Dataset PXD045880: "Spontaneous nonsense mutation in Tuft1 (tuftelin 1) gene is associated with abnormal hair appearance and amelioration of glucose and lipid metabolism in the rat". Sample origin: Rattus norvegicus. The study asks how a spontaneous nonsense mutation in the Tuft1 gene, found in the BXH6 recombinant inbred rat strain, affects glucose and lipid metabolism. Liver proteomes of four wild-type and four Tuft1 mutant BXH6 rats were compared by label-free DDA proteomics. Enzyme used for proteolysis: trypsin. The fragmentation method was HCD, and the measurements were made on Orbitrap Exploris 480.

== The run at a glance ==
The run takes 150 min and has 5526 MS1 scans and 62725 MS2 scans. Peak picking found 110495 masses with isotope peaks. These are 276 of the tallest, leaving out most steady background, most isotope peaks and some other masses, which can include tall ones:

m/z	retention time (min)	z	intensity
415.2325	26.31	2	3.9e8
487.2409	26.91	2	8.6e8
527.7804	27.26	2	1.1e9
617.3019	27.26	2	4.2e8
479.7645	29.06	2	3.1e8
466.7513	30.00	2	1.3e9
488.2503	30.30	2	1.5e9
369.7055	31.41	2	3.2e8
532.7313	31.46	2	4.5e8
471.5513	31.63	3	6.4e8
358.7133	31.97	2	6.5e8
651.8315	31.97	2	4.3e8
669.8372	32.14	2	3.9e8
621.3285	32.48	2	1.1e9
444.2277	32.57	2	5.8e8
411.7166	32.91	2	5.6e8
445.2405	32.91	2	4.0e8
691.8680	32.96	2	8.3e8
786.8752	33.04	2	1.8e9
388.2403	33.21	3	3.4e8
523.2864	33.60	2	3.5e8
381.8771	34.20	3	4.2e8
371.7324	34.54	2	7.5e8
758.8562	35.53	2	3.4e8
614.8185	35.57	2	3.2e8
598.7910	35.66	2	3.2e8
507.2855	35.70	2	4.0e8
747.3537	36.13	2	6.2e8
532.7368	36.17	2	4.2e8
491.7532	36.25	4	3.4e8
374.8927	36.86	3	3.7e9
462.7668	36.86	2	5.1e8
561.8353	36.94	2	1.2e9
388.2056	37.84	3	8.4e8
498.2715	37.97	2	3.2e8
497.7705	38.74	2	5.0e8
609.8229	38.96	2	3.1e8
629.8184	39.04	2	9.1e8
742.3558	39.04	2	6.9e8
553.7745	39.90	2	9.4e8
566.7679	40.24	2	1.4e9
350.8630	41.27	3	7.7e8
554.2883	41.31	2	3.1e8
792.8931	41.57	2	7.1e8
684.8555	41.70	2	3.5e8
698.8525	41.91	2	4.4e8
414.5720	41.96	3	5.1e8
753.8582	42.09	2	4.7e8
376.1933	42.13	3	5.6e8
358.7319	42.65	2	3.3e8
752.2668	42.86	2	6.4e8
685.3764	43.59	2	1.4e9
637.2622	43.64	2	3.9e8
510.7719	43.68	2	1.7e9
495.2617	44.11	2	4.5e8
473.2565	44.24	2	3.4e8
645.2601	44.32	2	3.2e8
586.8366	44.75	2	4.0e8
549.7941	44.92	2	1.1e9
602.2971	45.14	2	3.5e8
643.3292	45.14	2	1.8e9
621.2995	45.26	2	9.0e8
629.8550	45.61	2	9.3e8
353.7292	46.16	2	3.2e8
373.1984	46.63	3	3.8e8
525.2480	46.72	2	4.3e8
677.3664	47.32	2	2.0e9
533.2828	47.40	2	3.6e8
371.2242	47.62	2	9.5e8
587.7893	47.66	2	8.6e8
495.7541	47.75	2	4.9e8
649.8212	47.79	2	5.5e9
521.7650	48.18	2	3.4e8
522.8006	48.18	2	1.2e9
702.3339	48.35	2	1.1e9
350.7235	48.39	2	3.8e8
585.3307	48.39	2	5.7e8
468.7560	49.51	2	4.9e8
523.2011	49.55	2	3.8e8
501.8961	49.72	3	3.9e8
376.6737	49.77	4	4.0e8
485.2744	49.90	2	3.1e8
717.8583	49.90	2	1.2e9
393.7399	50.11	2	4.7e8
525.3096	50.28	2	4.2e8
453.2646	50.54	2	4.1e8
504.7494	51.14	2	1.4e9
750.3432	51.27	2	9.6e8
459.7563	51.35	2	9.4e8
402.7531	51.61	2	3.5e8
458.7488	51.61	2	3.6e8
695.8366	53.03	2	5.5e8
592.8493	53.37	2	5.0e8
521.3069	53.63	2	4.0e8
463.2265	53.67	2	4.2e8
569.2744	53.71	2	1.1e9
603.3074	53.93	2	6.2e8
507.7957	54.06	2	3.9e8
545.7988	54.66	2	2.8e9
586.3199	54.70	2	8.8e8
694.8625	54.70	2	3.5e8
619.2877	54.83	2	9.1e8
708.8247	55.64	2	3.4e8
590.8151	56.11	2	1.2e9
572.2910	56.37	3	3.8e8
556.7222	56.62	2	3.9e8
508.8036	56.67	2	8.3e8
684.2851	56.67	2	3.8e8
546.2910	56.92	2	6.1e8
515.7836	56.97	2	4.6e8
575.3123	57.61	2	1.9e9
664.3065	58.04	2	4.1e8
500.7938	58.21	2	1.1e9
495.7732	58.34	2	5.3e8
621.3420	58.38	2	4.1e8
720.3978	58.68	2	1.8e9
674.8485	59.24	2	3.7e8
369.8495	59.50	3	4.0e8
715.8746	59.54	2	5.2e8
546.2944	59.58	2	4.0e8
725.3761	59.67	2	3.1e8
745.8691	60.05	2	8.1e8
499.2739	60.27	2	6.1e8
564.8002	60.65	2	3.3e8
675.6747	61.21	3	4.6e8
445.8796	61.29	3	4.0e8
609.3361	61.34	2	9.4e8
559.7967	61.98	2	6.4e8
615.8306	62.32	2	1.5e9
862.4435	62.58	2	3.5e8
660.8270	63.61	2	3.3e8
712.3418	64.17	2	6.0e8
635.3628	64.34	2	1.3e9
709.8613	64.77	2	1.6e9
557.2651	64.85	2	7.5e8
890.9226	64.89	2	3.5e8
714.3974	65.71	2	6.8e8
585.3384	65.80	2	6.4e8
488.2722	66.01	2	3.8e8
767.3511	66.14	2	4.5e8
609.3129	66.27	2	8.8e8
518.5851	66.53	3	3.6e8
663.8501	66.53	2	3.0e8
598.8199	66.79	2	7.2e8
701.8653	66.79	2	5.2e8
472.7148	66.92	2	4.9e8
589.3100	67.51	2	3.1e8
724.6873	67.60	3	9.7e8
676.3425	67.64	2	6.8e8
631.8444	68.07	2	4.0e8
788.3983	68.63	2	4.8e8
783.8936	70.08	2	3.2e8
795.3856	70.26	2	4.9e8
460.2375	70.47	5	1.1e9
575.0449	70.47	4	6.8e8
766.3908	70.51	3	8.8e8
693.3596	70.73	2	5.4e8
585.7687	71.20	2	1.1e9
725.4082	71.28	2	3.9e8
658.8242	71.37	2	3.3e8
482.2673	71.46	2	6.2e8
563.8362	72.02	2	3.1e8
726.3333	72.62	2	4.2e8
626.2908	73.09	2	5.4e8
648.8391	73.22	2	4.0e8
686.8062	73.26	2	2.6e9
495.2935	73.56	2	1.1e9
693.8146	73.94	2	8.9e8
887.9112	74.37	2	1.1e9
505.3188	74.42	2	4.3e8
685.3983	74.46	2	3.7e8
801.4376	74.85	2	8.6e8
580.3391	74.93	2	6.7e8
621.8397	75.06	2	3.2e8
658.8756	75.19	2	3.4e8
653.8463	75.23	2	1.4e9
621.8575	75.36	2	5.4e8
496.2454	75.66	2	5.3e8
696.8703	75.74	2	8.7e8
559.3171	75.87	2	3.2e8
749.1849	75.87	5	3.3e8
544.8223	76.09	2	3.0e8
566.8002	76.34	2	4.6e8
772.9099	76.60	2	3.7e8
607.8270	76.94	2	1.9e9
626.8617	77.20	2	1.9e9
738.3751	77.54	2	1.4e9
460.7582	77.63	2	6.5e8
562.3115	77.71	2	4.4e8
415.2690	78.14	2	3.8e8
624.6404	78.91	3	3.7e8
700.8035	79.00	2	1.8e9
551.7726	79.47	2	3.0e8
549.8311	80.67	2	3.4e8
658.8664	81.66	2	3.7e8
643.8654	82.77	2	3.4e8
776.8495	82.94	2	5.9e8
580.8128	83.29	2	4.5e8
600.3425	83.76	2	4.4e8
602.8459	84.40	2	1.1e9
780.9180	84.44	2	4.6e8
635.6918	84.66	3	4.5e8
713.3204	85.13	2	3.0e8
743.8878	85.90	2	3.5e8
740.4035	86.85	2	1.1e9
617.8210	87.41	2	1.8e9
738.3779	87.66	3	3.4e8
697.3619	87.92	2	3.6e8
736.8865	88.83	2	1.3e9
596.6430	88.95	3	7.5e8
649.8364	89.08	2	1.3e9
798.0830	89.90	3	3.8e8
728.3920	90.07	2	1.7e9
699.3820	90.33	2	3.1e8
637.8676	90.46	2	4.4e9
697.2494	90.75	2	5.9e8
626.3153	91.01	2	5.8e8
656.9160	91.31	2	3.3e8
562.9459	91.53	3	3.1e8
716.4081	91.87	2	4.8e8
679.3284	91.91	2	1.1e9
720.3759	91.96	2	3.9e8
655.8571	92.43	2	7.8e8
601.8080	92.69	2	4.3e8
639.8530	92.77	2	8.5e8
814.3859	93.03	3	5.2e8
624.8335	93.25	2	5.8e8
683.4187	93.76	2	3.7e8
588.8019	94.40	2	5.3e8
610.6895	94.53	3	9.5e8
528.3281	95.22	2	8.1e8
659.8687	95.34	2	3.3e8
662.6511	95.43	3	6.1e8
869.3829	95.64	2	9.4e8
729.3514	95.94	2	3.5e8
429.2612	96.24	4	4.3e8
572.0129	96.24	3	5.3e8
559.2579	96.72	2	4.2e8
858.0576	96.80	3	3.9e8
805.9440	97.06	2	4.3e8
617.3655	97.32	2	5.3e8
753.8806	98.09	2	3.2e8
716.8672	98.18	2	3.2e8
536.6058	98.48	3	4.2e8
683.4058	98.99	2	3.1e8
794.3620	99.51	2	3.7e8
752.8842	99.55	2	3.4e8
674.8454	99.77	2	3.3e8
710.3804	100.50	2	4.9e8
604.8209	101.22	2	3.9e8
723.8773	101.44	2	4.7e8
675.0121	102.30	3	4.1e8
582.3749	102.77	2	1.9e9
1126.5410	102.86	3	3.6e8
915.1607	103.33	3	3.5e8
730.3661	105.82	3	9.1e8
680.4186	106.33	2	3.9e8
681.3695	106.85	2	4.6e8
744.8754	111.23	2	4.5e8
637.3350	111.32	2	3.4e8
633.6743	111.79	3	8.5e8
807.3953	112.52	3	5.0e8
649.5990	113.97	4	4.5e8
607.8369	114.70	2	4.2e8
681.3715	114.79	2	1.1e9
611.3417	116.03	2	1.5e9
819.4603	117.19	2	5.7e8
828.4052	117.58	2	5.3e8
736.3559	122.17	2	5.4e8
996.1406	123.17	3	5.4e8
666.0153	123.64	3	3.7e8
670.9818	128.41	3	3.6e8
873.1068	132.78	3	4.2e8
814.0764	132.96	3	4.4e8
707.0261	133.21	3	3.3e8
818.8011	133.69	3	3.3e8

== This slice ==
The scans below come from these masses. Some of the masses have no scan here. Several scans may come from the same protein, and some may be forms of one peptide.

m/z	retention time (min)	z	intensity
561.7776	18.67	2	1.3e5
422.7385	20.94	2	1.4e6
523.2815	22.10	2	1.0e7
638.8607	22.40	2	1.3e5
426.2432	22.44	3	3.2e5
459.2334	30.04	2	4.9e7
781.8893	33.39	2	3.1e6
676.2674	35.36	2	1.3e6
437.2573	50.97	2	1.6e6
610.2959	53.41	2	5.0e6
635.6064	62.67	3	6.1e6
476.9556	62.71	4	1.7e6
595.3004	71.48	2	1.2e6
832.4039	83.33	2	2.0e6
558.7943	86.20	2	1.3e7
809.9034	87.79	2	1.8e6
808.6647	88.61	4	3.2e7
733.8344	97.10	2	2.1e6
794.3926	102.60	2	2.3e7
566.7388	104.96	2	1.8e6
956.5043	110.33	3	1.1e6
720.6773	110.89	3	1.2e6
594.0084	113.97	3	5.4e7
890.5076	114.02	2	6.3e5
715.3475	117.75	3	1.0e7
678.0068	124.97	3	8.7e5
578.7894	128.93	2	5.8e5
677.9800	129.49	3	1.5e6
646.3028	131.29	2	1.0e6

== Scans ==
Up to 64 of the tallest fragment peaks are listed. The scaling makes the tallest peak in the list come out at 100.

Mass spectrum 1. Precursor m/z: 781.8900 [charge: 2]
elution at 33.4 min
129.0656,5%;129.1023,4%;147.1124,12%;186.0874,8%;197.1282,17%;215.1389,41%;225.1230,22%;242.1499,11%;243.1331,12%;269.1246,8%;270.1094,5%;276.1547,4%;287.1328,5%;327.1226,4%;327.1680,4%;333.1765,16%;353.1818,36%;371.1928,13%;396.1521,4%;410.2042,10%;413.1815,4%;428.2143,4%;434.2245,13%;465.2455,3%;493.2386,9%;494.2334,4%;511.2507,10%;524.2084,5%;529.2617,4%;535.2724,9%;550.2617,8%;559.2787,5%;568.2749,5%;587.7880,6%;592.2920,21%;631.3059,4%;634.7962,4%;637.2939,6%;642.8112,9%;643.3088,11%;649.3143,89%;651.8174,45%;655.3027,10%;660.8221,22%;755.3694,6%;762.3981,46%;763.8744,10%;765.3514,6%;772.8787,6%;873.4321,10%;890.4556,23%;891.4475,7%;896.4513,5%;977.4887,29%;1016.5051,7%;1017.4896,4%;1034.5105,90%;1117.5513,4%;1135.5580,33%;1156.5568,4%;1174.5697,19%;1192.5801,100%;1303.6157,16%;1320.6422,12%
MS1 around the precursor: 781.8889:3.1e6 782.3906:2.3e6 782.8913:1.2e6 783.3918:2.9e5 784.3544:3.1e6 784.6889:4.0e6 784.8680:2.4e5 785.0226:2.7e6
Possible sequences:
1. ELQGTGSQLGGTTGEK (firm)
Source protein: Translation initiation factor eIF2B subunit delta (Eif2b4, Q63186)
What each peak is:
y_1 147.1124
y_2 276.1547
y_3 333.1765
y_4 434.2245
y_5 535.2724
y_6 592.2920
y_7 649.3143
y_8 762.3981
y_9 890.4556
y_10 977.4887
y_11 1034.5105
y_12 1135.5580
y_13 1192.5801
y_14 1320.6422
y_14²⁺ 660.8221
b_2 243.1331
b_3 371.1928
b_4 428.2143
b_5 529.2617
y_1-H2O 129.1023
y_7-H2O 631.3059
y_9-NH3 873.4321
y_11-H2O 1016.5051
y_11-NH3 1017.4896
y_12-H2O 1117.5513
y_12-H2O²⁺ 559.2787
y_13-H2O 1174.5697
y_13-H2O²⁺ 587.7880
y_14-NH3 1303.6157
y_14-H2O²⁺ 651.8174
b_2-H2O 225.1230
b_3-H2O 353.1818
b_4-H2O 410.2042
b_5-H2O 511.2507
b_7-H2O 655.3027
b_9-H2O 896.4513
a_2 215.1389
p-H2O²⁺ 772.8787
internal-QG 186.0874
internal-LQ 242.1499
internal-QGT-H2O 269.1246
internal-QGT 287.1328

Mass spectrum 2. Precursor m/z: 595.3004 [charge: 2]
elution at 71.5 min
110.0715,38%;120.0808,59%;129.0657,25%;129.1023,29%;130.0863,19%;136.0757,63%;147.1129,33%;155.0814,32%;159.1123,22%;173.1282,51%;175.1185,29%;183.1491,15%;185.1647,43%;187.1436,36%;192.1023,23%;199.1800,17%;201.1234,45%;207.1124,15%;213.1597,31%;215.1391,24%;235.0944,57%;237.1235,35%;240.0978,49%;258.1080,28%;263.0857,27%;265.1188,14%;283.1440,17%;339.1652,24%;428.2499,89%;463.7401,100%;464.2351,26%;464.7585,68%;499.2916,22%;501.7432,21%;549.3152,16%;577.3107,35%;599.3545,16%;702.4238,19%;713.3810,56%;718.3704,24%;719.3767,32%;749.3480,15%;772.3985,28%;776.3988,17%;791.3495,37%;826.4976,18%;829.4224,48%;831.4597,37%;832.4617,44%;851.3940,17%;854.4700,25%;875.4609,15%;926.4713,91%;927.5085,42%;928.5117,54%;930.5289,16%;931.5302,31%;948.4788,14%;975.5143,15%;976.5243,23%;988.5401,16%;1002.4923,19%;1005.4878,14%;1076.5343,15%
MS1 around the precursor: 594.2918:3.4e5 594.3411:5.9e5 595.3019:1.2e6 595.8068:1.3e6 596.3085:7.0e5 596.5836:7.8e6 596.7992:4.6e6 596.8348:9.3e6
Possible sequences:
1. C(mmts)LTIDVAPPSK (firm)
Source protein: Spliceosome associated factor 3, U4/U6 recycling protein (Sart3, D3ZAS8)
What each peak is:
y_1 147.1129
y_4 428.2499
y_5 499.2916
y_7 713.3810
y_9 927.5085
b_2 263.0857
y_1-H2O 129.1023
y_1-NH3 130.0863
a_2 235.0944

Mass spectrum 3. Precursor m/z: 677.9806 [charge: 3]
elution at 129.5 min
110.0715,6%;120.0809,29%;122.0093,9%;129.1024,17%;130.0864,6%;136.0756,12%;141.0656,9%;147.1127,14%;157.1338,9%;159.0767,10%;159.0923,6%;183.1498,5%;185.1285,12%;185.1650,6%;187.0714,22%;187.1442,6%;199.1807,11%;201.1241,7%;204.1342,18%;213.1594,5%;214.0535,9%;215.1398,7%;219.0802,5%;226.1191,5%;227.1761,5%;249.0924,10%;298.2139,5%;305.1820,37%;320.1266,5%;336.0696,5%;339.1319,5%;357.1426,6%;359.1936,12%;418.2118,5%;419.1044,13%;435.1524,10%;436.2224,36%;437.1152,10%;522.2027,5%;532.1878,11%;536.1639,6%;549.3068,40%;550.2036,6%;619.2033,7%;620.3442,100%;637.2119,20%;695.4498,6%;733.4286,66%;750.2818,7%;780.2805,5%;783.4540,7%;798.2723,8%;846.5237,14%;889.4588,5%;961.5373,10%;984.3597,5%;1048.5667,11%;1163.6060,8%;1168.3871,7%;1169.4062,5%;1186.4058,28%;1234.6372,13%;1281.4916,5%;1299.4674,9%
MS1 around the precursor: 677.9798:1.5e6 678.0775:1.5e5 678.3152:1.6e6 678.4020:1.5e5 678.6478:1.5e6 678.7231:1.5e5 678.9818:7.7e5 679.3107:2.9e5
Possible sequences:
1. ADC(mmts)TITM(ox)ADSDLLALMTGK (firm)
Source protein: Sterol carrier protein 2 (Scp2, P11915)
What each peak is:
y_1 147.1127
y_2 204.1342
y_3 305.1820
y_4 436.2224
y_5 549.3068
y_6 620.3442
y_7 733.4286
y_9 961.5373
y_10 1048.5667
y_11 1163.6060
y_12 1234.6372
b_2 187.0714
b_3 336.0696
b_4 437.1152
b_5 550.2036
b_11 1186.4058
y_1-H2O 129.1024
y_1-NH3 130.0864
y_4-H2O 418.2118
b_4-H2O 419.1044
b_5-H2O 532.1878
b_7-H2O 780.2805
b_11-H2O 1168.3871
b_12-H2O 1281.4916
a_2 159.0767
a_5 522.2027
internal-LA-CO 157.1338
internal-LA 185.1285
internal-TI-CO 187.1442
internal-LL-CO 199.1807
internal-TI 215.1398
internal-M(ox)A 219.0802
internal-LL 227.1761
internal-TM(ox) 249.0924
internal-LLA 298.2139
internal-TM(ox)A 320.1266
internal-TM(ox)AD 435.1524

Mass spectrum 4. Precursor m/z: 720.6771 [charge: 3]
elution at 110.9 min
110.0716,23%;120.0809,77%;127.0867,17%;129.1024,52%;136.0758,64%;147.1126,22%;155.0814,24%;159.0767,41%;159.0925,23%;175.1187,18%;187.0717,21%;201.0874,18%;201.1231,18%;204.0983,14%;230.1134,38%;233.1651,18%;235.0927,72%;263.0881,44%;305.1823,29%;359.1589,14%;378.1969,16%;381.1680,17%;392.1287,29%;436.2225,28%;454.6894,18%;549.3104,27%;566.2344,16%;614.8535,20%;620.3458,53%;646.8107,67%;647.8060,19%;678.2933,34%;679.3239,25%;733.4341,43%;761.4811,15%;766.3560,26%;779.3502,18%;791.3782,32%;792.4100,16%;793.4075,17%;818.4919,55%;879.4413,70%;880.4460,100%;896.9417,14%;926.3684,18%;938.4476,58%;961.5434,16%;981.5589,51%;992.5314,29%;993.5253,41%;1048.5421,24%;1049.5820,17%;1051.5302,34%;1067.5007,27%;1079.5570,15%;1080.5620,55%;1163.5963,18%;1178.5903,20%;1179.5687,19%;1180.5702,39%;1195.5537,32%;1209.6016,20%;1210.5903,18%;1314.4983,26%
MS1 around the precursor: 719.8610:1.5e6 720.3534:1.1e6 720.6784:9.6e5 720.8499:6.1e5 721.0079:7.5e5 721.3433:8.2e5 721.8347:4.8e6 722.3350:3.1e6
Against scan 3, the neutral mass is about 128.09 Da heavier. The peaks in common include that scan's y_1, y_3, y_4, y_5, y_6, y_7, y_9 and y_11. Moved by the same mass: that scan's b_5 to 678.2933 (b_6 here), b_11 to 1314.4983 (b_12 here).
Possible sequences:
1. KADC(mmts)TITM(ox)ADSDLLALMTGK (firm)
Source protein: Sterol carrier protein 2 (Scp2, P11915)
What each peak is:
y_1 147.1126
y_3 305.1823
y_4 436.2225
y_5 549.3104
y_6 620.3458
y_7 733.4341
y_9 961.5434
y_11 1163.5963
b_6 678.2933
b_7 779.3502
b_8 926.3684
b_12 1314.4983
y_1-H2O 129.1024
b_7-H2O²⁺ 381.1680
b_8-H2O²⁺ 454.6894
Further peaks fit a co-eluting peptide: C(mmts)LGELIC(mmts)TLNAAK (2+), giving b_2 263.0881, y_7 766.3560, y_8 879.4413, y_9 992.5314, y_11 1178.5903

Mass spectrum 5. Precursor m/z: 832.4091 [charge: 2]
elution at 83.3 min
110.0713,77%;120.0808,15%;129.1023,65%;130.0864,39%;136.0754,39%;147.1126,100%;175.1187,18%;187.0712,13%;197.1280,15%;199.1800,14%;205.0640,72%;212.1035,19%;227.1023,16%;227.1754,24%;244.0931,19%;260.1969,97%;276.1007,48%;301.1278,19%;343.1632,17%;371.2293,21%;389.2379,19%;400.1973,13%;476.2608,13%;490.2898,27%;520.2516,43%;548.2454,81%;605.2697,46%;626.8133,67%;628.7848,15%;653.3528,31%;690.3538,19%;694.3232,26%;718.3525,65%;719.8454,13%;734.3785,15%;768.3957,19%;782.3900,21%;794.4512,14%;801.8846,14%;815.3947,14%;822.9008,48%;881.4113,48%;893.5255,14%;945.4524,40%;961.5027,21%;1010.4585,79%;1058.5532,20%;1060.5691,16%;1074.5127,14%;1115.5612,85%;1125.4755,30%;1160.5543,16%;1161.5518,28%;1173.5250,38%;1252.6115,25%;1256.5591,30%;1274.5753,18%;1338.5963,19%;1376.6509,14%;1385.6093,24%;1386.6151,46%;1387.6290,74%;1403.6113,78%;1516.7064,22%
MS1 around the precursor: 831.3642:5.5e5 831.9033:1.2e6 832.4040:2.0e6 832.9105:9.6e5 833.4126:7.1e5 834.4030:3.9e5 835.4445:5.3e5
Possible sequences:
1. LLVNVDEEDYELGR (good)
Source protein: Death effector domain-containing protein (Dedd, Q9Z2K0)
What each peak is:
y_1 175.1187
y_7 881.4113
y_8 1010.4585
y_9 1125.4755
y_11 1338.5963
b_2 227.1754
b_10-NH3 1173.5250
a_2 199.1800
imm(Y) 136.0754

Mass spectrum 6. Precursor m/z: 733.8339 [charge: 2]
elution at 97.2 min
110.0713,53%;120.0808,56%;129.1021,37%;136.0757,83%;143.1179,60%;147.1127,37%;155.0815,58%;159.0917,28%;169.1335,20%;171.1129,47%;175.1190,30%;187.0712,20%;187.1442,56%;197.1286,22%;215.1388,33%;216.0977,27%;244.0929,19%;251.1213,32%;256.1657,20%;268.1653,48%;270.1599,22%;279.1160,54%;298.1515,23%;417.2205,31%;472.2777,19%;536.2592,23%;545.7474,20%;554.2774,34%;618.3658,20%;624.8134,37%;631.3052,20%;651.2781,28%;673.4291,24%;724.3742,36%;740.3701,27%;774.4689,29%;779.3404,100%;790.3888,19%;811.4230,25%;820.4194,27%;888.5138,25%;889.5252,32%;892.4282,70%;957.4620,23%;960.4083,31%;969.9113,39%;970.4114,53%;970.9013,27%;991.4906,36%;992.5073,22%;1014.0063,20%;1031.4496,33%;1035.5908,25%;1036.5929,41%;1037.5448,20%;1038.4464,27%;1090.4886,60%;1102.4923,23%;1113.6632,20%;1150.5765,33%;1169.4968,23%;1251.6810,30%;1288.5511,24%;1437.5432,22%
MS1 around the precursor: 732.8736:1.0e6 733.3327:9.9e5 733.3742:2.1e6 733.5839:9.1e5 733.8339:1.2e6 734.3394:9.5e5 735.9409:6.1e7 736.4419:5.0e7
Possible sequences:
1. VPTMC(mmts)VDWSNIR (good)
Source protein: RAF proto-oncogene serine/threonine-protein kinase (Raf1, P11345)
What each peak is:
y_1 175.1190
y_6 790.3888
y_8 1038.4464
y_9 1169.4968
b_2 197.1286
a_2 169.1335
imm(W) 159.0917

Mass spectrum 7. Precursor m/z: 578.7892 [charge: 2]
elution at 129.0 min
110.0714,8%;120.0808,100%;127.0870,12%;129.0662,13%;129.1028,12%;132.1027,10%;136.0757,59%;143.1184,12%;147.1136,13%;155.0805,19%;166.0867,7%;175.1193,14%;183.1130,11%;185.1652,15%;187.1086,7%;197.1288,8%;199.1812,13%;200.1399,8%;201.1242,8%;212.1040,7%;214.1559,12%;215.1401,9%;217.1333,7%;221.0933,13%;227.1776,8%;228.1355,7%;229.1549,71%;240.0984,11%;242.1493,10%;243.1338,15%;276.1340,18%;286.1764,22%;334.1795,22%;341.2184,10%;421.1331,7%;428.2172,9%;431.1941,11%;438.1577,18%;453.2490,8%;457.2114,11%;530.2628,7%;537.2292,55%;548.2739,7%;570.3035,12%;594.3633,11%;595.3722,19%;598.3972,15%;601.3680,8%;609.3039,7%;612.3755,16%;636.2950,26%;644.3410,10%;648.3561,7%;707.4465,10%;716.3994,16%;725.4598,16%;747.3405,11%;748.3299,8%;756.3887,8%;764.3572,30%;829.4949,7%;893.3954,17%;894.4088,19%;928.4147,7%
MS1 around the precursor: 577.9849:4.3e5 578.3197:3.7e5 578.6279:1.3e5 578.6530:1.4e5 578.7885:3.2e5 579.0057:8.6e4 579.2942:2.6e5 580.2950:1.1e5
Possible sequences:
1. YGIFQFDGPL (firm)
Source protein: Damage-control phosphatase ARMT1 (Armt1, Q6AYT5)
What each peak is:
y_1 132.1027
y_2 229.1549
y_3 286.1764
y_5 548.2739
b_2 221.0933
b_3 334.1795
b_5 609.3039
b_8 928.4147
y_5-H2O 530.2628
imm(F) 120.0808
imm(Y) 136.0757

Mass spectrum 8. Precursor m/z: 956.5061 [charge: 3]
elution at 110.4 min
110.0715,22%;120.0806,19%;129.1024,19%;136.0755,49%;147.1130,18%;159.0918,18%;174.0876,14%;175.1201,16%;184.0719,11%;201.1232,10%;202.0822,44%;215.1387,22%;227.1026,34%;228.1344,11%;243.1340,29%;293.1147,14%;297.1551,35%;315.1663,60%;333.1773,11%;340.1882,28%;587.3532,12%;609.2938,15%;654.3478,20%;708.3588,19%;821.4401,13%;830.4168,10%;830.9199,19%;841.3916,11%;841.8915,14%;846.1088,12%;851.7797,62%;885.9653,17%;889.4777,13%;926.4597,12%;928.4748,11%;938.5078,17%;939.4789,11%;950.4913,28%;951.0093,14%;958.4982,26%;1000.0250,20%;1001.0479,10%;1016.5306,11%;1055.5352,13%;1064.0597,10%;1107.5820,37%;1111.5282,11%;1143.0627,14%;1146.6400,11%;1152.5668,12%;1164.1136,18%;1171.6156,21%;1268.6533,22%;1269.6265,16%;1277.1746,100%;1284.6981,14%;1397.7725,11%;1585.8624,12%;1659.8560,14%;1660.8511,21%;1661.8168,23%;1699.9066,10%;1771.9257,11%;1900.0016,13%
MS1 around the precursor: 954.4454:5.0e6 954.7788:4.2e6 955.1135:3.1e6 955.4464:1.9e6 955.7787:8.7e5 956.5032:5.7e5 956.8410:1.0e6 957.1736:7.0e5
Possible sequences:
1. NSLPELSQVEANSTLLNVHIVFEGEK (firm)
Source protein: Cysteine and histidine-rich domain-containing protein 1 (Chordc1, D4A4T9)
What each peak is:
y_1 147.1130
y_3 333.1773
y_5 609.2938
y_6 708.3588
y_7 821.4401
y_8 958.4982
y_10 1171.6156
y_11 1284.6981
y_12 1397.7725
y_14 1585.8624
y_15 1699.9066
y_16²⁺ 885.9653
y_17 1900.0016
y_17²⁺ 950.4913
y_18²⁺ 1000.0250
y_19²⁺ 1064.0597
y_20²⁺ 1107.5820
y_21²⁺ 1164.1136
y_23²⁺ 1277.1746
y_23³⁺ 851.7797
y_24³⁺ 889.4777
b_2 202.0822
b_3 315.1663
b_6 654.3478
y_1-H2O 129.1024
y_19-NH3²⁺ 1055.5352
y_23-NH3²⁺ 1268.6533
b_2-H2O 184.0719
b_3-H2O 297.1551
a_2 174.0876
internal-SL 201.1232
internal-TL 215.1387
internal-PE 227.1026
internal-QV 228.1344
internal-EL 243.1340
internal-LPE 340.1882
imm(H) 110.0715
imm(F) 120.0806

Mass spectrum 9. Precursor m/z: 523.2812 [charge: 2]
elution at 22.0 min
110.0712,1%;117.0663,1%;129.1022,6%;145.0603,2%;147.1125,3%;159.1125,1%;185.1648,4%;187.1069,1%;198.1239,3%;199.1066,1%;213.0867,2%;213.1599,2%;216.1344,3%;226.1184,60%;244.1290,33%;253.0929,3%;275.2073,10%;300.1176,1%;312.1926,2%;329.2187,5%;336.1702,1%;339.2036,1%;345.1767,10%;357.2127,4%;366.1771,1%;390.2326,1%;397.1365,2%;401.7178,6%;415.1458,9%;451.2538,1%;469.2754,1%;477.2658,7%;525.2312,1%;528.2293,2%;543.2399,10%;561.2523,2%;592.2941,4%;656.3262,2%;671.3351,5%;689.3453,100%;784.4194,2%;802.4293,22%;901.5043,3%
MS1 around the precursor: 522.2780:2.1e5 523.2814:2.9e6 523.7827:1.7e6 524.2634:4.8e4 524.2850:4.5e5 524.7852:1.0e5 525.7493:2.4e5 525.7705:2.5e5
Possible sequences:
1. GSVLPDSDKK (firm)
Source protein: Sterol carrier protein 2 (Scp2, P11915)
What each peak is:
y_1 147.1125
y_2 275.2073
y_3 390.2326
y_4 477.2658
y_5 592.2941
y_6 689.3453
y_6²⁺ 345.1767
y_7 802.4293
y_7²⁺ 401.7178
y_8 901.5043
y_8²⁺ 451.2538
b_2 145.0603
b_3 244.1290
b_4 357.2127
b_7 656.3262
y_1-H2O 129.1022
y_6-H2O 671.3351
y_6-H2O²⁺ 336.1702
y_7-H2O 784.4194
b_3-H2O 226.1184
b_4-H2O 339.2036
a_2 117.0663
a_3 216.1344
a_4 329.2187
internal-SV-CO 159.1125
internal-VL-CO 185.1648
internal-SV 187.1069
internal-PD 213.0867
internal-VL 213.1599
internal-PDS 300.1176
internal-PDSD 415.1458
internal-PDSDK 543.2399

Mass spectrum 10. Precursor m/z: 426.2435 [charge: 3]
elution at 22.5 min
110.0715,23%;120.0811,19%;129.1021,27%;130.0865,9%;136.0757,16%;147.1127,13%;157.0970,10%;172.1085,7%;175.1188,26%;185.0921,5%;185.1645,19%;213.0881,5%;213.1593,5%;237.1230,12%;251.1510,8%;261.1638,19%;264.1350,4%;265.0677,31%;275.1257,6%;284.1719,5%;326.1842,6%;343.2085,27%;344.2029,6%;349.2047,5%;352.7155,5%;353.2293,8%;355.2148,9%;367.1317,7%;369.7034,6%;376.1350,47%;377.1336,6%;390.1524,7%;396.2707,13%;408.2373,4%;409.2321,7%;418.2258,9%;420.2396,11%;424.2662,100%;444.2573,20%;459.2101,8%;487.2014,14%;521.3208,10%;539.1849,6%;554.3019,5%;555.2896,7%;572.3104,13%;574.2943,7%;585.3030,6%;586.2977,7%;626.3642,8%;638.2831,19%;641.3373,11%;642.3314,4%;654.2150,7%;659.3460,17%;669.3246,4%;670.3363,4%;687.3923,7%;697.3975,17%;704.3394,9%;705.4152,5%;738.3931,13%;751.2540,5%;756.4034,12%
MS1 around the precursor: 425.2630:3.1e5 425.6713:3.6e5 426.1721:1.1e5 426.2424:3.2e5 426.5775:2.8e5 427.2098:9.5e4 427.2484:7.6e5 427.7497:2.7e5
Possible sequences:
1. RPVAPPSQTPAR (firm)
Source protein: U5 small nuclear ribonucleoprotein TSSC4 (Tssc4, Q5XIB1)
What each peak is:
y_1 175.1188
y_3 343.2085
y_3²⁺ 172.1085
y_4 444.2573
y_5 572.3104
y_6 659.3460
y_7 756.4034
b_3 353.2293
b_4 424.2662
b_5 521.3208
b_5²⁺ 261.1638
y_3-NH3 326.1842
y_5-H2O 554.3019
y_5-NH3 555.2896
y_6-H2O 641.3373
y_7-H2O 738.3931
y_7-H2O²⁺ 369.7034
y_8-H2O²⁺ 418.2258
b_7-H2O 687.3923
b_7-H2O²⁺ 344.2029
a_4 396.2707
p-H2O³⁺ 420.2396
internal-PS-CO 157.0970
internal-PS 185.0921

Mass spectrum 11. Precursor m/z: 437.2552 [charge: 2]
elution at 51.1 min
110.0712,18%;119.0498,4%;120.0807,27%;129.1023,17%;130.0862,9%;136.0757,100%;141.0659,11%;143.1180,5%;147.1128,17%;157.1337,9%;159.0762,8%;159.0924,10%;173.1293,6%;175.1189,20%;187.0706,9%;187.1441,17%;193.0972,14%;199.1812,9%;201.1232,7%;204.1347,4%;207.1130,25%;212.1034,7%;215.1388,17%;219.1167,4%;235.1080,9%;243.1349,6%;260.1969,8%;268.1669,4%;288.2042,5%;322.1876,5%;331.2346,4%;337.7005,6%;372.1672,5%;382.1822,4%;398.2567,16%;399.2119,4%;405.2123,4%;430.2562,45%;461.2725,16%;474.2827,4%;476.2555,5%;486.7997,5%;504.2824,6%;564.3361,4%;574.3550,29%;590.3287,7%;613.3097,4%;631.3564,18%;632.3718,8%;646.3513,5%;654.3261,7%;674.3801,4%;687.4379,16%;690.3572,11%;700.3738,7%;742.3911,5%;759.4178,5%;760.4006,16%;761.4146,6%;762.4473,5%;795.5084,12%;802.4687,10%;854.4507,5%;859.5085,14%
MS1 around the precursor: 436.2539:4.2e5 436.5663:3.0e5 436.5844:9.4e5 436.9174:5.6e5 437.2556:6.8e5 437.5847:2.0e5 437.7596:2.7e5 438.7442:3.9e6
Possible sequences:
1. ADIINSLK (firm)
Source protein: Damage-control phosphatase ARMT1 (Armt1, Q6AYT5)
What each peak is:
y_1 147.1128
y_2 260.1969
y_4 461.2725
y_5 574.3550
y_6 687.4379
y_7 802.4687
b_2 187.0706
y_1-H2O 129.1023
y_1-NH3 130.0862
a_2 159.0762

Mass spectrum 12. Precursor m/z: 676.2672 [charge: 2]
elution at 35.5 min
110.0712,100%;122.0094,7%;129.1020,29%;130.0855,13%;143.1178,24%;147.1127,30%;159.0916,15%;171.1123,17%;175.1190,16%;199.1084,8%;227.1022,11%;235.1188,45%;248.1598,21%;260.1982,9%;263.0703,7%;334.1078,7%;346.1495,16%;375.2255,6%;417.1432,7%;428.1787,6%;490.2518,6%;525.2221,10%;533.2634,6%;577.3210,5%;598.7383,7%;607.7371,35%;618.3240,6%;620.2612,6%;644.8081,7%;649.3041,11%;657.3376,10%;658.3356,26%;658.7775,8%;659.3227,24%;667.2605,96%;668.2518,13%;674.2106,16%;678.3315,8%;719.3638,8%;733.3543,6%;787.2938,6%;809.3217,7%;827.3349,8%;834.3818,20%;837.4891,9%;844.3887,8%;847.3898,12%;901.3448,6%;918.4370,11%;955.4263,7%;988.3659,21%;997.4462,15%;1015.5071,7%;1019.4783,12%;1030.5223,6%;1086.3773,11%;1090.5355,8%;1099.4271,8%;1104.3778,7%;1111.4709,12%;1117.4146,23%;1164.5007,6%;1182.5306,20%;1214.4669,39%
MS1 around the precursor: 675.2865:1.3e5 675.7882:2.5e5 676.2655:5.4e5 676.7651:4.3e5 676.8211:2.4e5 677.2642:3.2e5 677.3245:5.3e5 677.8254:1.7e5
Possible sequences:
1. HPESNLC(mmts)C(mmts)QTK (firm)
Source protein: Alcohol dehydrogenase 1 (Adh1, P06757)
What each peak is:
y_1 147.1127
y_2 248.1598
y_4 525.2221
y_5 674.2106
y_6 787.2938
y_7 901.3448
y_8 988.3659
y_9 1117.4146
y_10 1214.4669
y_10²⁺ 607.7371
b_2 235.1188
b_6 678.3315
b_9 1104.3778
y_1-H2O 129.1020
y_1-NH3 130.0855
y_10-H2O²⁺ 598.7383
b_3-H2O 346.1495
b_7-H2O 809.3217
b_9-H2O 1086.3773
p-H2O²⁺ 667.2605
internal-PE-CO 199.1084
internal-PE 227.1022
internal-PESN 428.1787
imm(H) 110.0712

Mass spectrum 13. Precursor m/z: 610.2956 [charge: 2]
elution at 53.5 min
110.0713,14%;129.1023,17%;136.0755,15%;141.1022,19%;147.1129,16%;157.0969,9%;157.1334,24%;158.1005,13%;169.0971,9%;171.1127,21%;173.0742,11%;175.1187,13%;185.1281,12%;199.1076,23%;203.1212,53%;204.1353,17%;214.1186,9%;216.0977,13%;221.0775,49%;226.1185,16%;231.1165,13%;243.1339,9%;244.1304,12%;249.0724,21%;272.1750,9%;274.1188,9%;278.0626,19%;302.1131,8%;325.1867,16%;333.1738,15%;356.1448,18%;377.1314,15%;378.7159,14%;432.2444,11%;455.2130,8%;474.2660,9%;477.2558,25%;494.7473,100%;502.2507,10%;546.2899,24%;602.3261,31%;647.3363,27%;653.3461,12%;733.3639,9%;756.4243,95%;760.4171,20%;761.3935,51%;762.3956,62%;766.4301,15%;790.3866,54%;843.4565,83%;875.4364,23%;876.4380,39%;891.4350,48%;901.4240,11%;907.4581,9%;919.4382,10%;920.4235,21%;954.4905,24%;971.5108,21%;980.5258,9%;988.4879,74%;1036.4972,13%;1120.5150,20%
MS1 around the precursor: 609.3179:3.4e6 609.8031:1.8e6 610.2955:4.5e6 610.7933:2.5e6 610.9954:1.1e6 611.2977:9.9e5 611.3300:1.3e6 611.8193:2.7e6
Possible sequences:
1. VC(mmts)QSPINVEGK (firm)
Source protein: Type 1 phosphatidylinositol 4,5-bisphosphate 4-phosphatase (Pip4p1, Q5PPM8)
What each peak is:
y_1 147.1129
y_2 204.1353
y_3 333.1738
y_4 432.2444
y_5 546.2899
y_7 756.4243
y_7²⁺ 378.7159
y_8 843.4565
y_9 971.5108
y_10 1120.5150
b_2 249.0724
b_3 377.1314
y_1-H2O 129.1023
y_9-NH3 954.4905
y_9-H2O²⁺ 477.2558
a_2 221.0775
internal-PIN 325.1867
Further peaks fit a co-eluting peptide: AIEM(ox)LGGELGSK (2+), giving b_2 185.1281, y_7 647.3363, y_8 760.4171, y_9 907.4581, y_10 1036.4972

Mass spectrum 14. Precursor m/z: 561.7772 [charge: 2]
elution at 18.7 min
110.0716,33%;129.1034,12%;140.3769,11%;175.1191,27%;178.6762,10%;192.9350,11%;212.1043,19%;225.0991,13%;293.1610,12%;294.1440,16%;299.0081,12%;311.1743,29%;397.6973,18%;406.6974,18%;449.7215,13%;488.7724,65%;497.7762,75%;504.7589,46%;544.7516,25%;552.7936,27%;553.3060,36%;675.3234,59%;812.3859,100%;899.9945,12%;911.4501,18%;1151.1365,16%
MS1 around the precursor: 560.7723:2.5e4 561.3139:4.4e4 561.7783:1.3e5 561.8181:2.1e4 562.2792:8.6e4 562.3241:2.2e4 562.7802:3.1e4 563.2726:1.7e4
Possible sequences:
1. NPVHSHFER (firm)
Source protein: Vacuolar protein sorting 13 homolog D (Vps13d, A0A8I6GHP9)
What each peak is:
y_1 175.1191
y_5 675.3234
y_6 812.3859
y_6²⁺ 406.6974
y_7 911.4501
y_8²⁺ 504.7589
b_2 212.1043
b_3 311.1743
y_6-H2O²⁺ 397.6973
b_3-H2O 293.1610
b_3-NH3 294.1440
internal-HS 225.0991
imm(H) 110.0716

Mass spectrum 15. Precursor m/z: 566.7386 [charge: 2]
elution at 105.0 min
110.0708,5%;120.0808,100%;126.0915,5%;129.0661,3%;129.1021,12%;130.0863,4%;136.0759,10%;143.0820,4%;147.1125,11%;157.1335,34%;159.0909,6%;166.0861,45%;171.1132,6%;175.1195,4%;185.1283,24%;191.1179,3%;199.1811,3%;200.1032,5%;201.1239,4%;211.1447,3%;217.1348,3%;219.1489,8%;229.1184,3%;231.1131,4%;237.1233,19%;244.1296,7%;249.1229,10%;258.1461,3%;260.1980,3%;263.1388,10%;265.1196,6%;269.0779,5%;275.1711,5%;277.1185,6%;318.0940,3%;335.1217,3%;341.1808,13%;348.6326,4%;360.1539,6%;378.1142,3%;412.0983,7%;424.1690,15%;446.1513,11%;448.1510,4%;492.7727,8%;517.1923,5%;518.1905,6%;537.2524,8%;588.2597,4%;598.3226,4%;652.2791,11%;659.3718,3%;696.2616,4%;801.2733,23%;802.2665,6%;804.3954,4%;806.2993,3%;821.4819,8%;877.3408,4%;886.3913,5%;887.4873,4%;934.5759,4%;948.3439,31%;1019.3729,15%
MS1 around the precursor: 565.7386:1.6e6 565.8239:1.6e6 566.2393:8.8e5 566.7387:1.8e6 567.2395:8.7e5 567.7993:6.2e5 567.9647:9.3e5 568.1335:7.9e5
Possible sequences:
1. LAFC(mmts)DIC(mmts)QK (firm)
Source protein: RAF proto-oncogene serine/threonine-protein kinase (Raf1, P11345)
What each peak is:
y_1 147.1125
y_2 275.1711
y_3 424.1690
y_4 537.2524
y_5 652.2791
y_6 801.2733
y_7 948.3439
y_8 1019.3729
b_2 185.1283
y_1-H2O 129.1021
y_1-NH3 130.0863
y_2-NH3 258.1461
a_2 157.1335
internal-DI-CO 201.1239
internal-DI 229.1184
internal-C(mmts)DI 378.1142
internal-FC(mmts)D 412.0983
imm(F) 120.0808

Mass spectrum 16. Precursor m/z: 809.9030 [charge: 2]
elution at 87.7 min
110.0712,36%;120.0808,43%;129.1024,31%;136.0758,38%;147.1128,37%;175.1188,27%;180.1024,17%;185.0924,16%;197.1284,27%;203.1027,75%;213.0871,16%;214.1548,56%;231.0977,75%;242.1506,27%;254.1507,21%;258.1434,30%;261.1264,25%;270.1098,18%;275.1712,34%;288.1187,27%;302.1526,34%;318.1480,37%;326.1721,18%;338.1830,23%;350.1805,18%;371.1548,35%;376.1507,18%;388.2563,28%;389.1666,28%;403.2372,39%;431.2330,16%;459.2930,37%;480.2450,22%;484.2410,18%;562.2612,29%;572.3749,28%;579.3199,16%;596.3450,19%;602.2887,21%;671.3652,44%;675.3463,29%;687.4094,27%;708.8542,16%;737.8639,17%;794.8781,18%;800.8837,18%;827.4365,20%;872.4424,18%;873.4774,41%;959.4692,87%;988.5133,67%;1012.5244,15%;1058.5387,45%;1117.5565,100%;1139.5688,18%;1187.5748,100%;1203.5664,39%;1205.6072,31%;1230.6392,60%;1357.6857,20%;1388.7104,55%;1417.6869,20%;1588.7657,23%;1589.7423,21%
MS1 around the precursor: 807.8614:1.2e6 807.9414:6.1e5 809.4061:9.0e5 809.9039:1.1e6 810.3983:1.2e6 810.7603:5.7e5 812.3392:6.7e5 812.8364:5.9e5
Possible sequences:
1. TEGTLEDWDLAIQK (firm)
Source protein: Spliceosome associated factor 3, U4/U6 recycling protein (Sart3, D3ZAS8)
What each peak is:
y_1 147.1128
y_2 275.1712
y_3 388.2563
y_4 459.2930
y_5 572.3749
y_6 687.4094
y_7 873.4774
y_8 988.5133
y_9 1117.5565
y_10 1230.6392
y_12 1388.7104
b_2 231.0977
b_3 288.1187
b_4 389.1666
y_1-H2O 129.1024
y_2-NH3 258.1434
b_2-H2O 213.0871
b_3-H2O 270.1098
b_4-H2O 371.1548
b_5-H2O 484.2410
a_2 203.1027
internal-IQ-CO 214.1548
internal-IQ 242.1506

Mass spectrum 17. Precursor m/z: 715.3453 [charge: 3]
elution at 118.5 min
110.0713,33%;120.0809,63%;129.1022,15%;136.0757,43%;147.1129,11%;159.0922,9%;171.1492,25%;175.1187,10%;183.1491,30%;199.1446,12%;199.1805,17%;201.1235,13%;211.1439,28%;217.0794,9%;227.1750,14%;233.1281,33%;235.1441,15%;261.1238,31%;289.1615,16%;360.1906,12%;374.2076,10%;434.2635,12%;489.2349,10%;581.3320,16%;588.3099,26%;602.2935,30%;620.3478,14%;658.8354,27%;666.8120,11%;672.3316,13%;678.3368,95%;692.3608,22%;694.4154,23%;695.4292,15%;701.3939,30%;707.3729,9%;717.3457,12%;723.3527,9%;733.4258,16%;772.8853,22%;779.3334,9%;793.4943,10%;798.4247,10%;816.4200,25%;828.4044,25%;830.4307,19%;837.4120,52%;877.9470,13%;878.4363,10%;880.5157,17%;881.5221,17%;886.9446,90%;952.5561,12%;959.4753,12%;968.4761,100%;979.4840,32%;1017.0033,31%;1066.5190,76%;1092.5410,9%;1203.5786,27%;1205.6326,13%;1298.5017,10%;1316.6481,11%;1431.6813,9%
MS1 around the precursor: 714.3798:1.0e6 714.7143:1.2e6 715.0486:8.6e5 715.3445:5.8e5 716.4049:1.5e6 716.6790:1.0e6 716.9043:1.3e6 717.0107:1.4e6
Compared with scan 4, the neutral mass is about 16.00 Da lighter. Shared peaks include scan 4's b_7, y_1, y_6 and y_7. Moved by the same mass: scan 4's b_12 to 1298.5017.
Possible sequences:
1. KADC(mmts)TITMADSDLLALMTGK (good)
Source protein: Sterol carrier protein 2 (Scp2, P11915)
What each peak is:
y_1 147.1129
y_6 620.3478
y_7 733.4258
b_7 779.3334
b_12 1298.5017
y_1-H2O 129.1022
Further peaks fit a co-eluting peptide: VVDTLGAGDTFNASVIFSLSK (3+), giving b_2 199.1446, y_5 581.3320, y_6 694.4154, b_9 828.4044, y_8 880.5157

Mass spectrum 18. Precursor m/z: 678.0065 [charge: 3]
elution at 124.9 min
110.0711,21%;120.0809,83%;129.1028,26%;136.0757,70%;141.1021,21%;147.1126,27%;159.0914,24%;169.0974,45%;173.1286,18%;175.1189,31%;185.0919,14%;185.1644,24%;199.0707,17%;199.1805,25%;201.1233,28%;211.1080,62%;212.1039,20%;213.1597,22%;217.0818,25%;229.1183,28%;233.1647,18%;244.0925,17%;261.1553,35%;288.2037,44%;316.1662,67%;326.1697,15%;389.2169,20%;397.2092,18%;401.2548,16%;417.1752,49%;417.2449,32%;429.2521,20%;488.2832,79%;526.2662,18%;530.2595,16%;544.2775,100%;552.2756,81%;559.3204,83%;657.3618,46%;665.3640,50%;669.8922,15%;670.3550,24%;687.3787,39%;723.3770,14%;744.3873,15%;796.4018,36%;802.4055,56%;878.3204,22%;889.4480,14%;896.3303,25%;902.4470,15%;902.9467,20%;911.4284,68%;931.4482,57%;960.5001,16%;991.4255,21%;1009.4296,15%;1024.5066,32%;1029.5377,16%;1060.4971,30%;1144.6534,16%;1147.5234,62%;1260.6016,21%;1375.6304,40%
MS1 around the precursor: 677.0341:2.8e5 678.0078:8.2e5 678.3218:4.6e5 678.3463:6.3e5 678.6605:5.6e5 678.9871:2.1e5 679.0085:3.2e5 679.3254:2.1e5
Possible sequences:
1. (ac)-SVPAFIDISEEDQAAELR (firm)
Source protein: Eukaryotic translation initiation factor 3 subunit M (Eif3m, A6HNV6)
What each peak is:
y_1 175.1189
y_2 288.2037
y_3 417.2449
y_4 488.2832
y_5 559.3204
y_6 687.3787
y_7 802.4055
y_8 931.4482
y_9 1060.4971
y_10 1147.5234
y_11 1260.6016
y_12 1375.6304
y_16²⁺ 902.4470
b_2 229.1183
b_3 326.1697
b_4 397.2092
b_5 544.2775
b_6 657.3618
y_6-NH3 670.3550
b_2-H2O 211.1080
b_5-H2O 526.2662
a_2 201.1233
internal-PA-CO 141.1021
internal-PA 169.0974
internal-SE-H2O 199.0707
internal-SE 217.0818
internal-DQ 244.0925
internal-PAF 316.1662
internal-PAFI 429.2521
imm(F) 120.0809
y_16²⁺ iso1 902.9467

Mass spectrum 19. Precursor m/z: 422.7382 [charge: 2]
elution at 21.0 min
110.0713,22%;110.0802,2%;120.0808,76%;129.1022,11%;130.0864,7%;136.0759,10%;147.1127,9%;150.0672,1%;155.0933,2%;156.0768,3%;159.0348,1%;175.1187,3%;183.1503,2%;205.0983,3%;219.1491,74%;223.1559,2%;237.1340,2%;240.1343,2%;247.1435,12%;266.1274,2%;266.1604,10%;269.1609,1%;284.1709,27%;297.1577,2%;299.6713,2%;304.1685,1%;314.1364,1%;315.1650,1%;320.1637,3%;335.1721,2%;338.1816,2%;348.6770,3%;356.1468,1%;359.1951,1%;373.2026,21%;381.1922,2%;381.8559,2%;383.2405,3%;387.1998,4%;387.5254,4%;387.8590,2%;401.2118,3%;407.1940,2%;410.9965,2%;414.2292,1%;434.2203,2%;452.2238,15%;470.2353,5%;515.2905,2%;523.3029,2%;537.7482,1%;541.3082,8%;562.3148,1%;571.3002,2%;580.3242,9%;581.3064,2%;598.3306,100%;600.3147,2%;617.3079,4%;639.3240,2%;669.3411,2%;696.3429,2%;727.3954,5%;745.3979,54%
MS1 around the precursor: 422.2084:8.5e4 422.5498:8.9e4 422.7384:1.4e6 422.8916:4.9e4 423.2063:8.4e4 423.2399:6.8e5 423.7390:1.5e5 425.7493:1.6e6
Possible sequences:
1. VFGGTVHK (firm)
Source protein: GMP synthase [glutamine-hydrolyzing] (Gmps, Q4V7C6)
What each peak is:
y_1 147.1127
y_2 284.1709
y_3 383.2405
y_5 541.3082
y_6 598.3306
y_6²⁺ 299.6713
y_7 745.3979
y_7²⁺ 373.2026
b_2 247.1435
b_3 304.1685
y_1-H2O 129.1022
y_1-NH3 130.0864
y_2-H2O 266.1604
y_5-H2O 523.3029
y_6-H2O 580.3242
y_6-NH3 581.3064
a_2 219.1491
internal-FG 205.0983
internal-VH 237.1340
internal-GGTV 315.1650
internal-TVH 338.1816
imm(H) 110.0713
imm(F) 120.0808

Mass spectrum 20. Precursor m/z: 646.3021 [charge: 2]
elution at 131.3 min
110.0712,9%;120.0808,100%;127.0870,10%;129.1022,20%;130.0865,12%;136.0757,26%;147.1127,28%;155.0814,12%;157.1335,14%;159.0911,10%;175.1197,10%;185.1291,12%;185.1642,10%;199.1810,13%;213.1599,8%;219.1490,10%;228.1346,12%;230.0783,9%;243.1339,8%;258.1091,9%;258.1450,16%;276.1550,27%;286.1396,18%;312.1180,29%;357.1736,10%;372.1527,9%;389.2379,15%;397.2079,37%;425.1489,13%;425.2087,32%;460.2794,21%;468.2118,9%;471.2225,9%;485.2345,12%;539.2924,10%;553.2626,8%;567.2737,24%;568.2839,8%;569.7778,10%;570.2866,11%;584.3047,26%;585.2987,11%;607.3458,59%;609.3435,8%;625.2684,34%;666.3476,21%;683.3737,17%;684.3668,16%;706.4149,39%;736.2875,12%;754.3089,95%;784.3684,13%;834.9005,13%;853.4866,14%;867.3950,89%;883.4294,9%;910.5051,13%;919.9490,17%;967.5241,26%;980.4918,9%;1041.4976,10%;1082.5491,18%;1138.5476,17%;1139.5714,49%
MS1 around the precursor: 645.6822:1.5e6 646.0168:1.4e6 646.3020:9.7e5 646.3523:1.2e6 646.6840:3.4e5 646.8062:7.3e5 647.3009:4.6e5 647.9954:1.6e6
Possible sequences:
1. (pyro)-QEALIESLC(mmts)EK (firm)
Source protein: Eukaryotic translation initiation factor 3 subunit M (Eif3m, A6HNV6)
What each peak is:
y_1 147.1127
y_2 276.1550
y_3 425.1489
y_5 625.2684
y_6 754.3089
y_7 867.3950
y_8 980.4918
b_3 312.1180
b_4 425.2087
y_1-H2O 129.1022
y_1-NH3 130.0865
y_2-H2O 258.1450
a_4 397.2079
Further peaks fit a co-eluting peptide: LNAGEVVIGDGGFVFALEK (3+), giving b_2 228.1346, y_3 389.2379, y_4 460.2794, b_5 485.2345, b_6 584.3047, y_5 607.3458, b_7 683.3737, y_6 706.4149, y_7 853.4866, y_8 910.5051, y_9 967.5241, b_12 1082.5491, y_11 1139.5714

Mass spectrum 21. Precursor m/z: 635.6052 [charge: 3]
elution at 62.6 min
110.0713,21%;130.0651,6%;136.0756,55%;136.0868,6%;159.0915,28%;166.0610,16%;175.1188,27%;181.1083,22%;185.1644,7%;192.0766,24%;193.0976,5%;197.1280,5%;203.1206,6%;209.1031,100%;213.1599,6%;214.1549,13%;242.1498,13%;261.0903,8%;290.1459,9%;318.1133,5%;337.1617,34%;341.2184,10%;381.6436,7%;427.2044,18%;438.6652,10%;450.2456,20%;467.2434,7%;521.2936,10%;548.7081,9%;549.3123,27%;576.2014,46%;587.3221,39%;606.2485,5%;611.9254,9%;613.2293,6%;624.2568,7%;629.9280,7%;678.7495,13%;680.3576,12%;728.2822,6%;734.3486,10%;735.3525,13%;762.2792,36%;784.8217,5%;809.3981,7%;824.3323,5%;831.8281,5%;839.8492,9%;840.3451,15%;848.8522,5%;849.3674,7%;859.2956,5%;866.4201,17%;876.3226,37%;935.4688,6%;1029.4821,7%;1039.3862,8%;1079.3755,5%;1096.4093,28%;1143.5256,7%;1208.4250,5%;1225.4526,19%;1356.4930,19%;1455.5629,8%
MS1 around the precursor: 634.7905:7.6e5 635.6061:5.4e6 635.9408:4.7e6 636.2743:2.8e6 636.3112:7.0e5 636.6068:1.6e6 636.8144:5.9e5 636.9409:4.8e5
Possible sequences:
1. AHQLVMEGYNWC(mmts)HDR (firm)
Source protein: Serine/threonine-protein phosphatase 2A catalytic subunit alpha isoform (Ppp2ca, P63331) (or a close relative)
What each peak is:
y_1 175.1188
y_2 290.1459
y_3 427.2044
y_4 576.2014
y_5 762.2792
y_5²⁺ 381.6436
y_6 876.3226
y_6²⁺ 438.6652
y_7 1039.3862
y_8 1096.4093
y_8²⁺ 548.7081
y_9 1225.4526
y_9²⁺ 613.2293
y_10 1356.4930
y_10²⁺ 678.7495
y_11 1455.5629
y_11²⁺ 728.2822
y_12²⁺ 784.8217
y_13²⁺ 848.8522
y_14³⁺ 611.9254
b_2 209.1031
b_3 337.1617
b_4 450.2456
b_5 549.3123
b_6 680.3576
b_7 809.3981
b_8 866.4201
b_9 1029.4821
b_10 1143.5256
y_6-NH3 859.2956
y_8-NH3 1079.3755
y_9-NH3 1208.4250
y_13-H2O²⁺ 839.8492
y_13-NH3²⁺ 840.3451
a_2 181.1083
p-NH3³⁺ 629.9280
internal-LV-CO 185.1644
internal-LV 213.1599
internal-QL-CO 214.1549
internal-QL 242.1498
internal-ME 261.0903
internal-MEG 318.1133
internal-QLV 341.2184
imm(H) 110.0713
imm(Y) 136.0756
imm(W) 159.0915

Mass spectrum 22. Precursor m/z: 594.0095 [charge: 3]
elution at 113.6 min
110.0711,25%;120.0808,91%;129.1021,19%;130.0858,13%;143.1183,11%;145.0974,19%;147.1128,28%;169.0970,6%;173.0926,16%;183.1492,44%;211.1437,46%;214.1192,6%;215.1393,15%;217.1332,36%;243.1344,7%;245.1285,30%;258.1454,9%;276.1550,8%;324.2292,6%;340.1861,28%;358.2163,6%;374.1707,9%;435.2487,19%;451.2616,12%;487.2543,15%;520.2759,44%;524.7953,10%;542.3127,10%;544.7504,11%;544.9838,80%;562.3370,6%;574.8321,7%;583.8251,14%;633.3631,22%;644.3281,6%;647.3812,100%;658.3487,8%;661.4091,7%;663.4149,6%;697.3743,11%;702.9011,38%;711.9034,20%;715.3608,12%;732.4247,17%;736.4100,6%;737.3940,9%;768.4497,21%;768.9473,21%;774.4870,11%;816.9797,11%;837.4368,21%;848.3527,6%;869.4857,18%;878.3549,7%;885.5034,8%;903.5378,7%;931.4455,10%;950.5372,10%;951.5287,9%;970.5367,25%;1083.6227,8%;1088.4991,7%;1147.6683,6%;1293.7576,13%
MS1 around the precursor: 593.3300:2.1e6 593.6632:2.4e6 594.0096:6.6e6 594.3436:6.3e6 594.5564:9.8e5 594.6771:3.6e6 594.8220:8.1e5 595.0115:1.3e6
Possible sequences:
1. FPLEPLITHVLPFEK (firm)
Source protein: Alcohol dehydrogenase 1 (Adh1, P06757)
What each peak is:
y_1 147.1128
y_2 276.1550
y_4 520.2759
y_5 633.3631
y_6 732.4247
y_7 869.4857
y_7²⁺ 435.2487
y_8 970.5367
y_9 1083.6227
y_9²⁺ 542.3127
y_11 1293.7576
y_11²⁺ 647.3812
y_12²⁺ 711.9034
y_13²⁺ 768.4497
y_14²⁺ 816.9797
y_14³⁺ 544.9838
b_2 245.1285
b_3 358.2163
b_4 487.2543
b_9²⁺ 524.7953
y_1-H2O 129.1021
y_1-NH3 130.0858
y_2-H2O 258.1454
y_12-H2O²⁺ 702.9011
a_2 217.1332
internal-PL-CO 183.1492
internal-PL 211.1437
internal-IT 215.1393
internal-LE 243.1344
internal-PLI 324.2292
internal-PLE 340.1861
internal-PFE 374.1707
internal-PLITH 562.3370
imm(H) 110.0711
imm(F) 120.0808
y_13²⁺ iso1 768.9473

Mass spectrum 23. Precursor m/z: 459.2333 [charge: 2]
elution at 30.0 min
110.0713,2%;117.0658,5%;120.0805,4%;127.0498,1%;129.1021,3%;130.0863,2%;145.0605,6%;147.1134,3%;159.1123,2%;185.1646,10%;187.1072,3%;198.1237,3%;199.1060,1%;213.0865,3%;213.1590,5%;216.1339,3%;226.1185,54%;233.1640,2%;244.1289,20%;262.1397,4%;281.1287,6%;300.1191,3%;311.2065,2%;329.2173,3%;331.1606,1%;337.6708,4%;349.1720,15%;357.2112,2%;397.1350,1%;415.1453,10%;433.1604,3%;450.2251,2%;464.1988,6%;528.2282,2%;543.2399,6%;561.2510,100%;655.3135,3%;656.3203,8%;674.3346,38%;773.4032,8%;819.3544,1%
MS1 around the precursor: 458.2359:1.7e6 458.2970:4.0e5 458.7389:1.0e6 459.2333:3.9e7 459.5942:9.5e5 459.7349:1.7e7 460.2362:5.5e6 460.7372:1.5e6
Against scan 9, this peptide measures about 128.10 Da lighter. The peaks in common include scan 9's b_2, b_3, b_4, b_7 and y_1. Moved by the same mass, divided by the ion's charge: scan 9's y_3 to 262.1397 (y_2 here), y_4 to 349.1720 (y_3 here), y_5 to 464.1988 (y_4 here), y_6 to 561.2510 (y_5 here), y_6²⁺ to 281.1287 (y_5²⁺ here).
Possible sequences:
1. GSVLPDSDK (firm)
Source protein: Sterol carrier protein 2 (Scp2, P11915)
What each peak is:
y_1 147.1134
y_2 262.1397
y_3 349.1720
y_4 464.1988
y_5 561.2510
y_5²⁺ 281.1287
y_6 674.3346
y_6²⁺ 337.6708
y_7 773.4032
b_2 145.0605
b_3 244.1289
b_4 357.2112
b_7 656.3203
y_1-H2O 129.1021
y_1-NH3 130.0863
y_3-H2O 331.1606
y_5-H2O 543.2399
b_2-H2O 127.0498
b_3-H2O 226.1185
a_2 117.0658
a_3 216.1339
a_4 329.2173
p-H2O²⁺ 450.2251
internal-SV-CO 159.1123
internal-VL-CO 185.1646
internal-SV 187.1072
internal-PD 213.0865
internal-VL 213.1590
internal-PDS 300.1191
internal-PDSD 415.1453

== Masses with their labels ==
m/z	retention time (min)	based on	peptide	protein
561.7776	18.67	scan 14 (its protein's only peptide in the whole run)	NPVHSHFER	Vps13d (rests on one peptide)
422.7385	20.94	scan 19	VFGGTVHK	Gmps
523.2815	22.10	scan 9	GSVLPDSDKK	Scp2
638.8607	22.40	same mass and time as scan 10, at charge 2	RPVAPPSQTPAR	Tssc4
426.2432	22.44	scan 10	RPVAPPSQTPAR	Tssc4
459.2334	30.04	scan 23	GSVLPDSDK	Scp2
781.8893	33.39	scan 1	ELQGTGSQLGGTTGEK	Eif2b4
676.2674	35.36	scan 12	HPESNLC(mmts)C(mmts)QTK	Adh1
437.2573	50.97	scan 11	ADIINSLK	Armt1
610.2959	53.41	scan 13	VC(mmts)QSPINVEGK	Pip4p1
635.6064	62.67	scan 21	AHQLVMEGYNWC(mmts)HDR	Ppp2ca (or a close relative)
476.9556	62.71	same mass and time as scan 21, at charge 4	AHQLVMEGYNWC(mmts)HDR	Ppp2ca (or a close relative)
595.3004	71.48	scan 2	C(mmts)LTIDVAPPSK	Sart3
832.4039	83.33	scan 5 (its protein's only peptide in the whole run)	LLVNVDEEDYELGR	Dedd (rests on one peptide)
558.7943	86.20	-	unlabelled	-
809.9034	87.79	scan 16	TEGTLEDWDLAIQK	Sart3
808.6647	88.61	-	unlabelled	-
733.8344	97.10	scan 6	VPTMC(mmts)VDWSNIR	Raf1
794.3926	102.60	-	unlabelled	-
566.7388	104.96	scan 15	LAFC(mmts)DIC(mmts)QK	Raf1
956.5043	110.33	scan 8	NSLPELSQVEANSTLLNVHIVFEGEK	Chordc1
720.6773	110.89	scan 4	KADC(mmts)TITM(ox)ADSDLLALMTGK	Scp2
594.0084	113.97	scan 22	FPLEPLITHVLPFEK	Adh1
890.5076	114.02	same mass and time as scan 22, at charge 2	FPLEPLITHVLPFEK	Adh1
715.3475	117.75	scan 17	KADC(mmts)TITMADSDLLALMTGK	Scp2
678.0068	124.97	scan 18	(ac)-SVPAFIDISEEDQAAELR	Eif3m
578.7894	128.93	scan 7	YGIFQFDGPL	Armt1
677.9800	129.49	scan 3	ADC(mmts)TITM(ox)ADSDLLALMTGK	Scp2
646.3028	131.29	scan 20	(pyro)-QEALIESLC(mmts)EK	Eif3m

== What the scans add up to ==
- Scans 2 and 16: 2 peptides of Spliceosome associated factor 3, U4/U6 recycling protein (Sart3, D3ZAS8). These scans cover residues 572-585 and 686-696 of its 978 residues.
- Scans 3, 4, 9, 17 and 23: 4 peptides of Sterol carrier protein 2 (Scp2, P11915). These scans cover residues 483-511 of its 547 residues.
- Scans 6 and 15: 2 peptides of RAF proto-oncogene serine/threonine-protein kinase (Raf1, P11345). These scans cover residues 149-157 and 180-191 of its 648 residues.
- Scans 7 and 11: 2 peptides of Damage-control phosphatase ARMT1 (Armt1, Q6AYT5). These scans cover residues 207-214 and 430-439 of its 439 residues.
- Scans 12 and 22: 2 peptides of Alcohol dehydrogenase 1 (Adh1, P06757). These scans cover residues 106-116 and 342-356 of its 376 residues.
- Scans 18 and 20: 2 peptides of Eukaryotic translation initiation factor 3 subunit M (Eif3m, A6HNV6). These scans cover residues 2-19 and 79-89 of its 374 residues.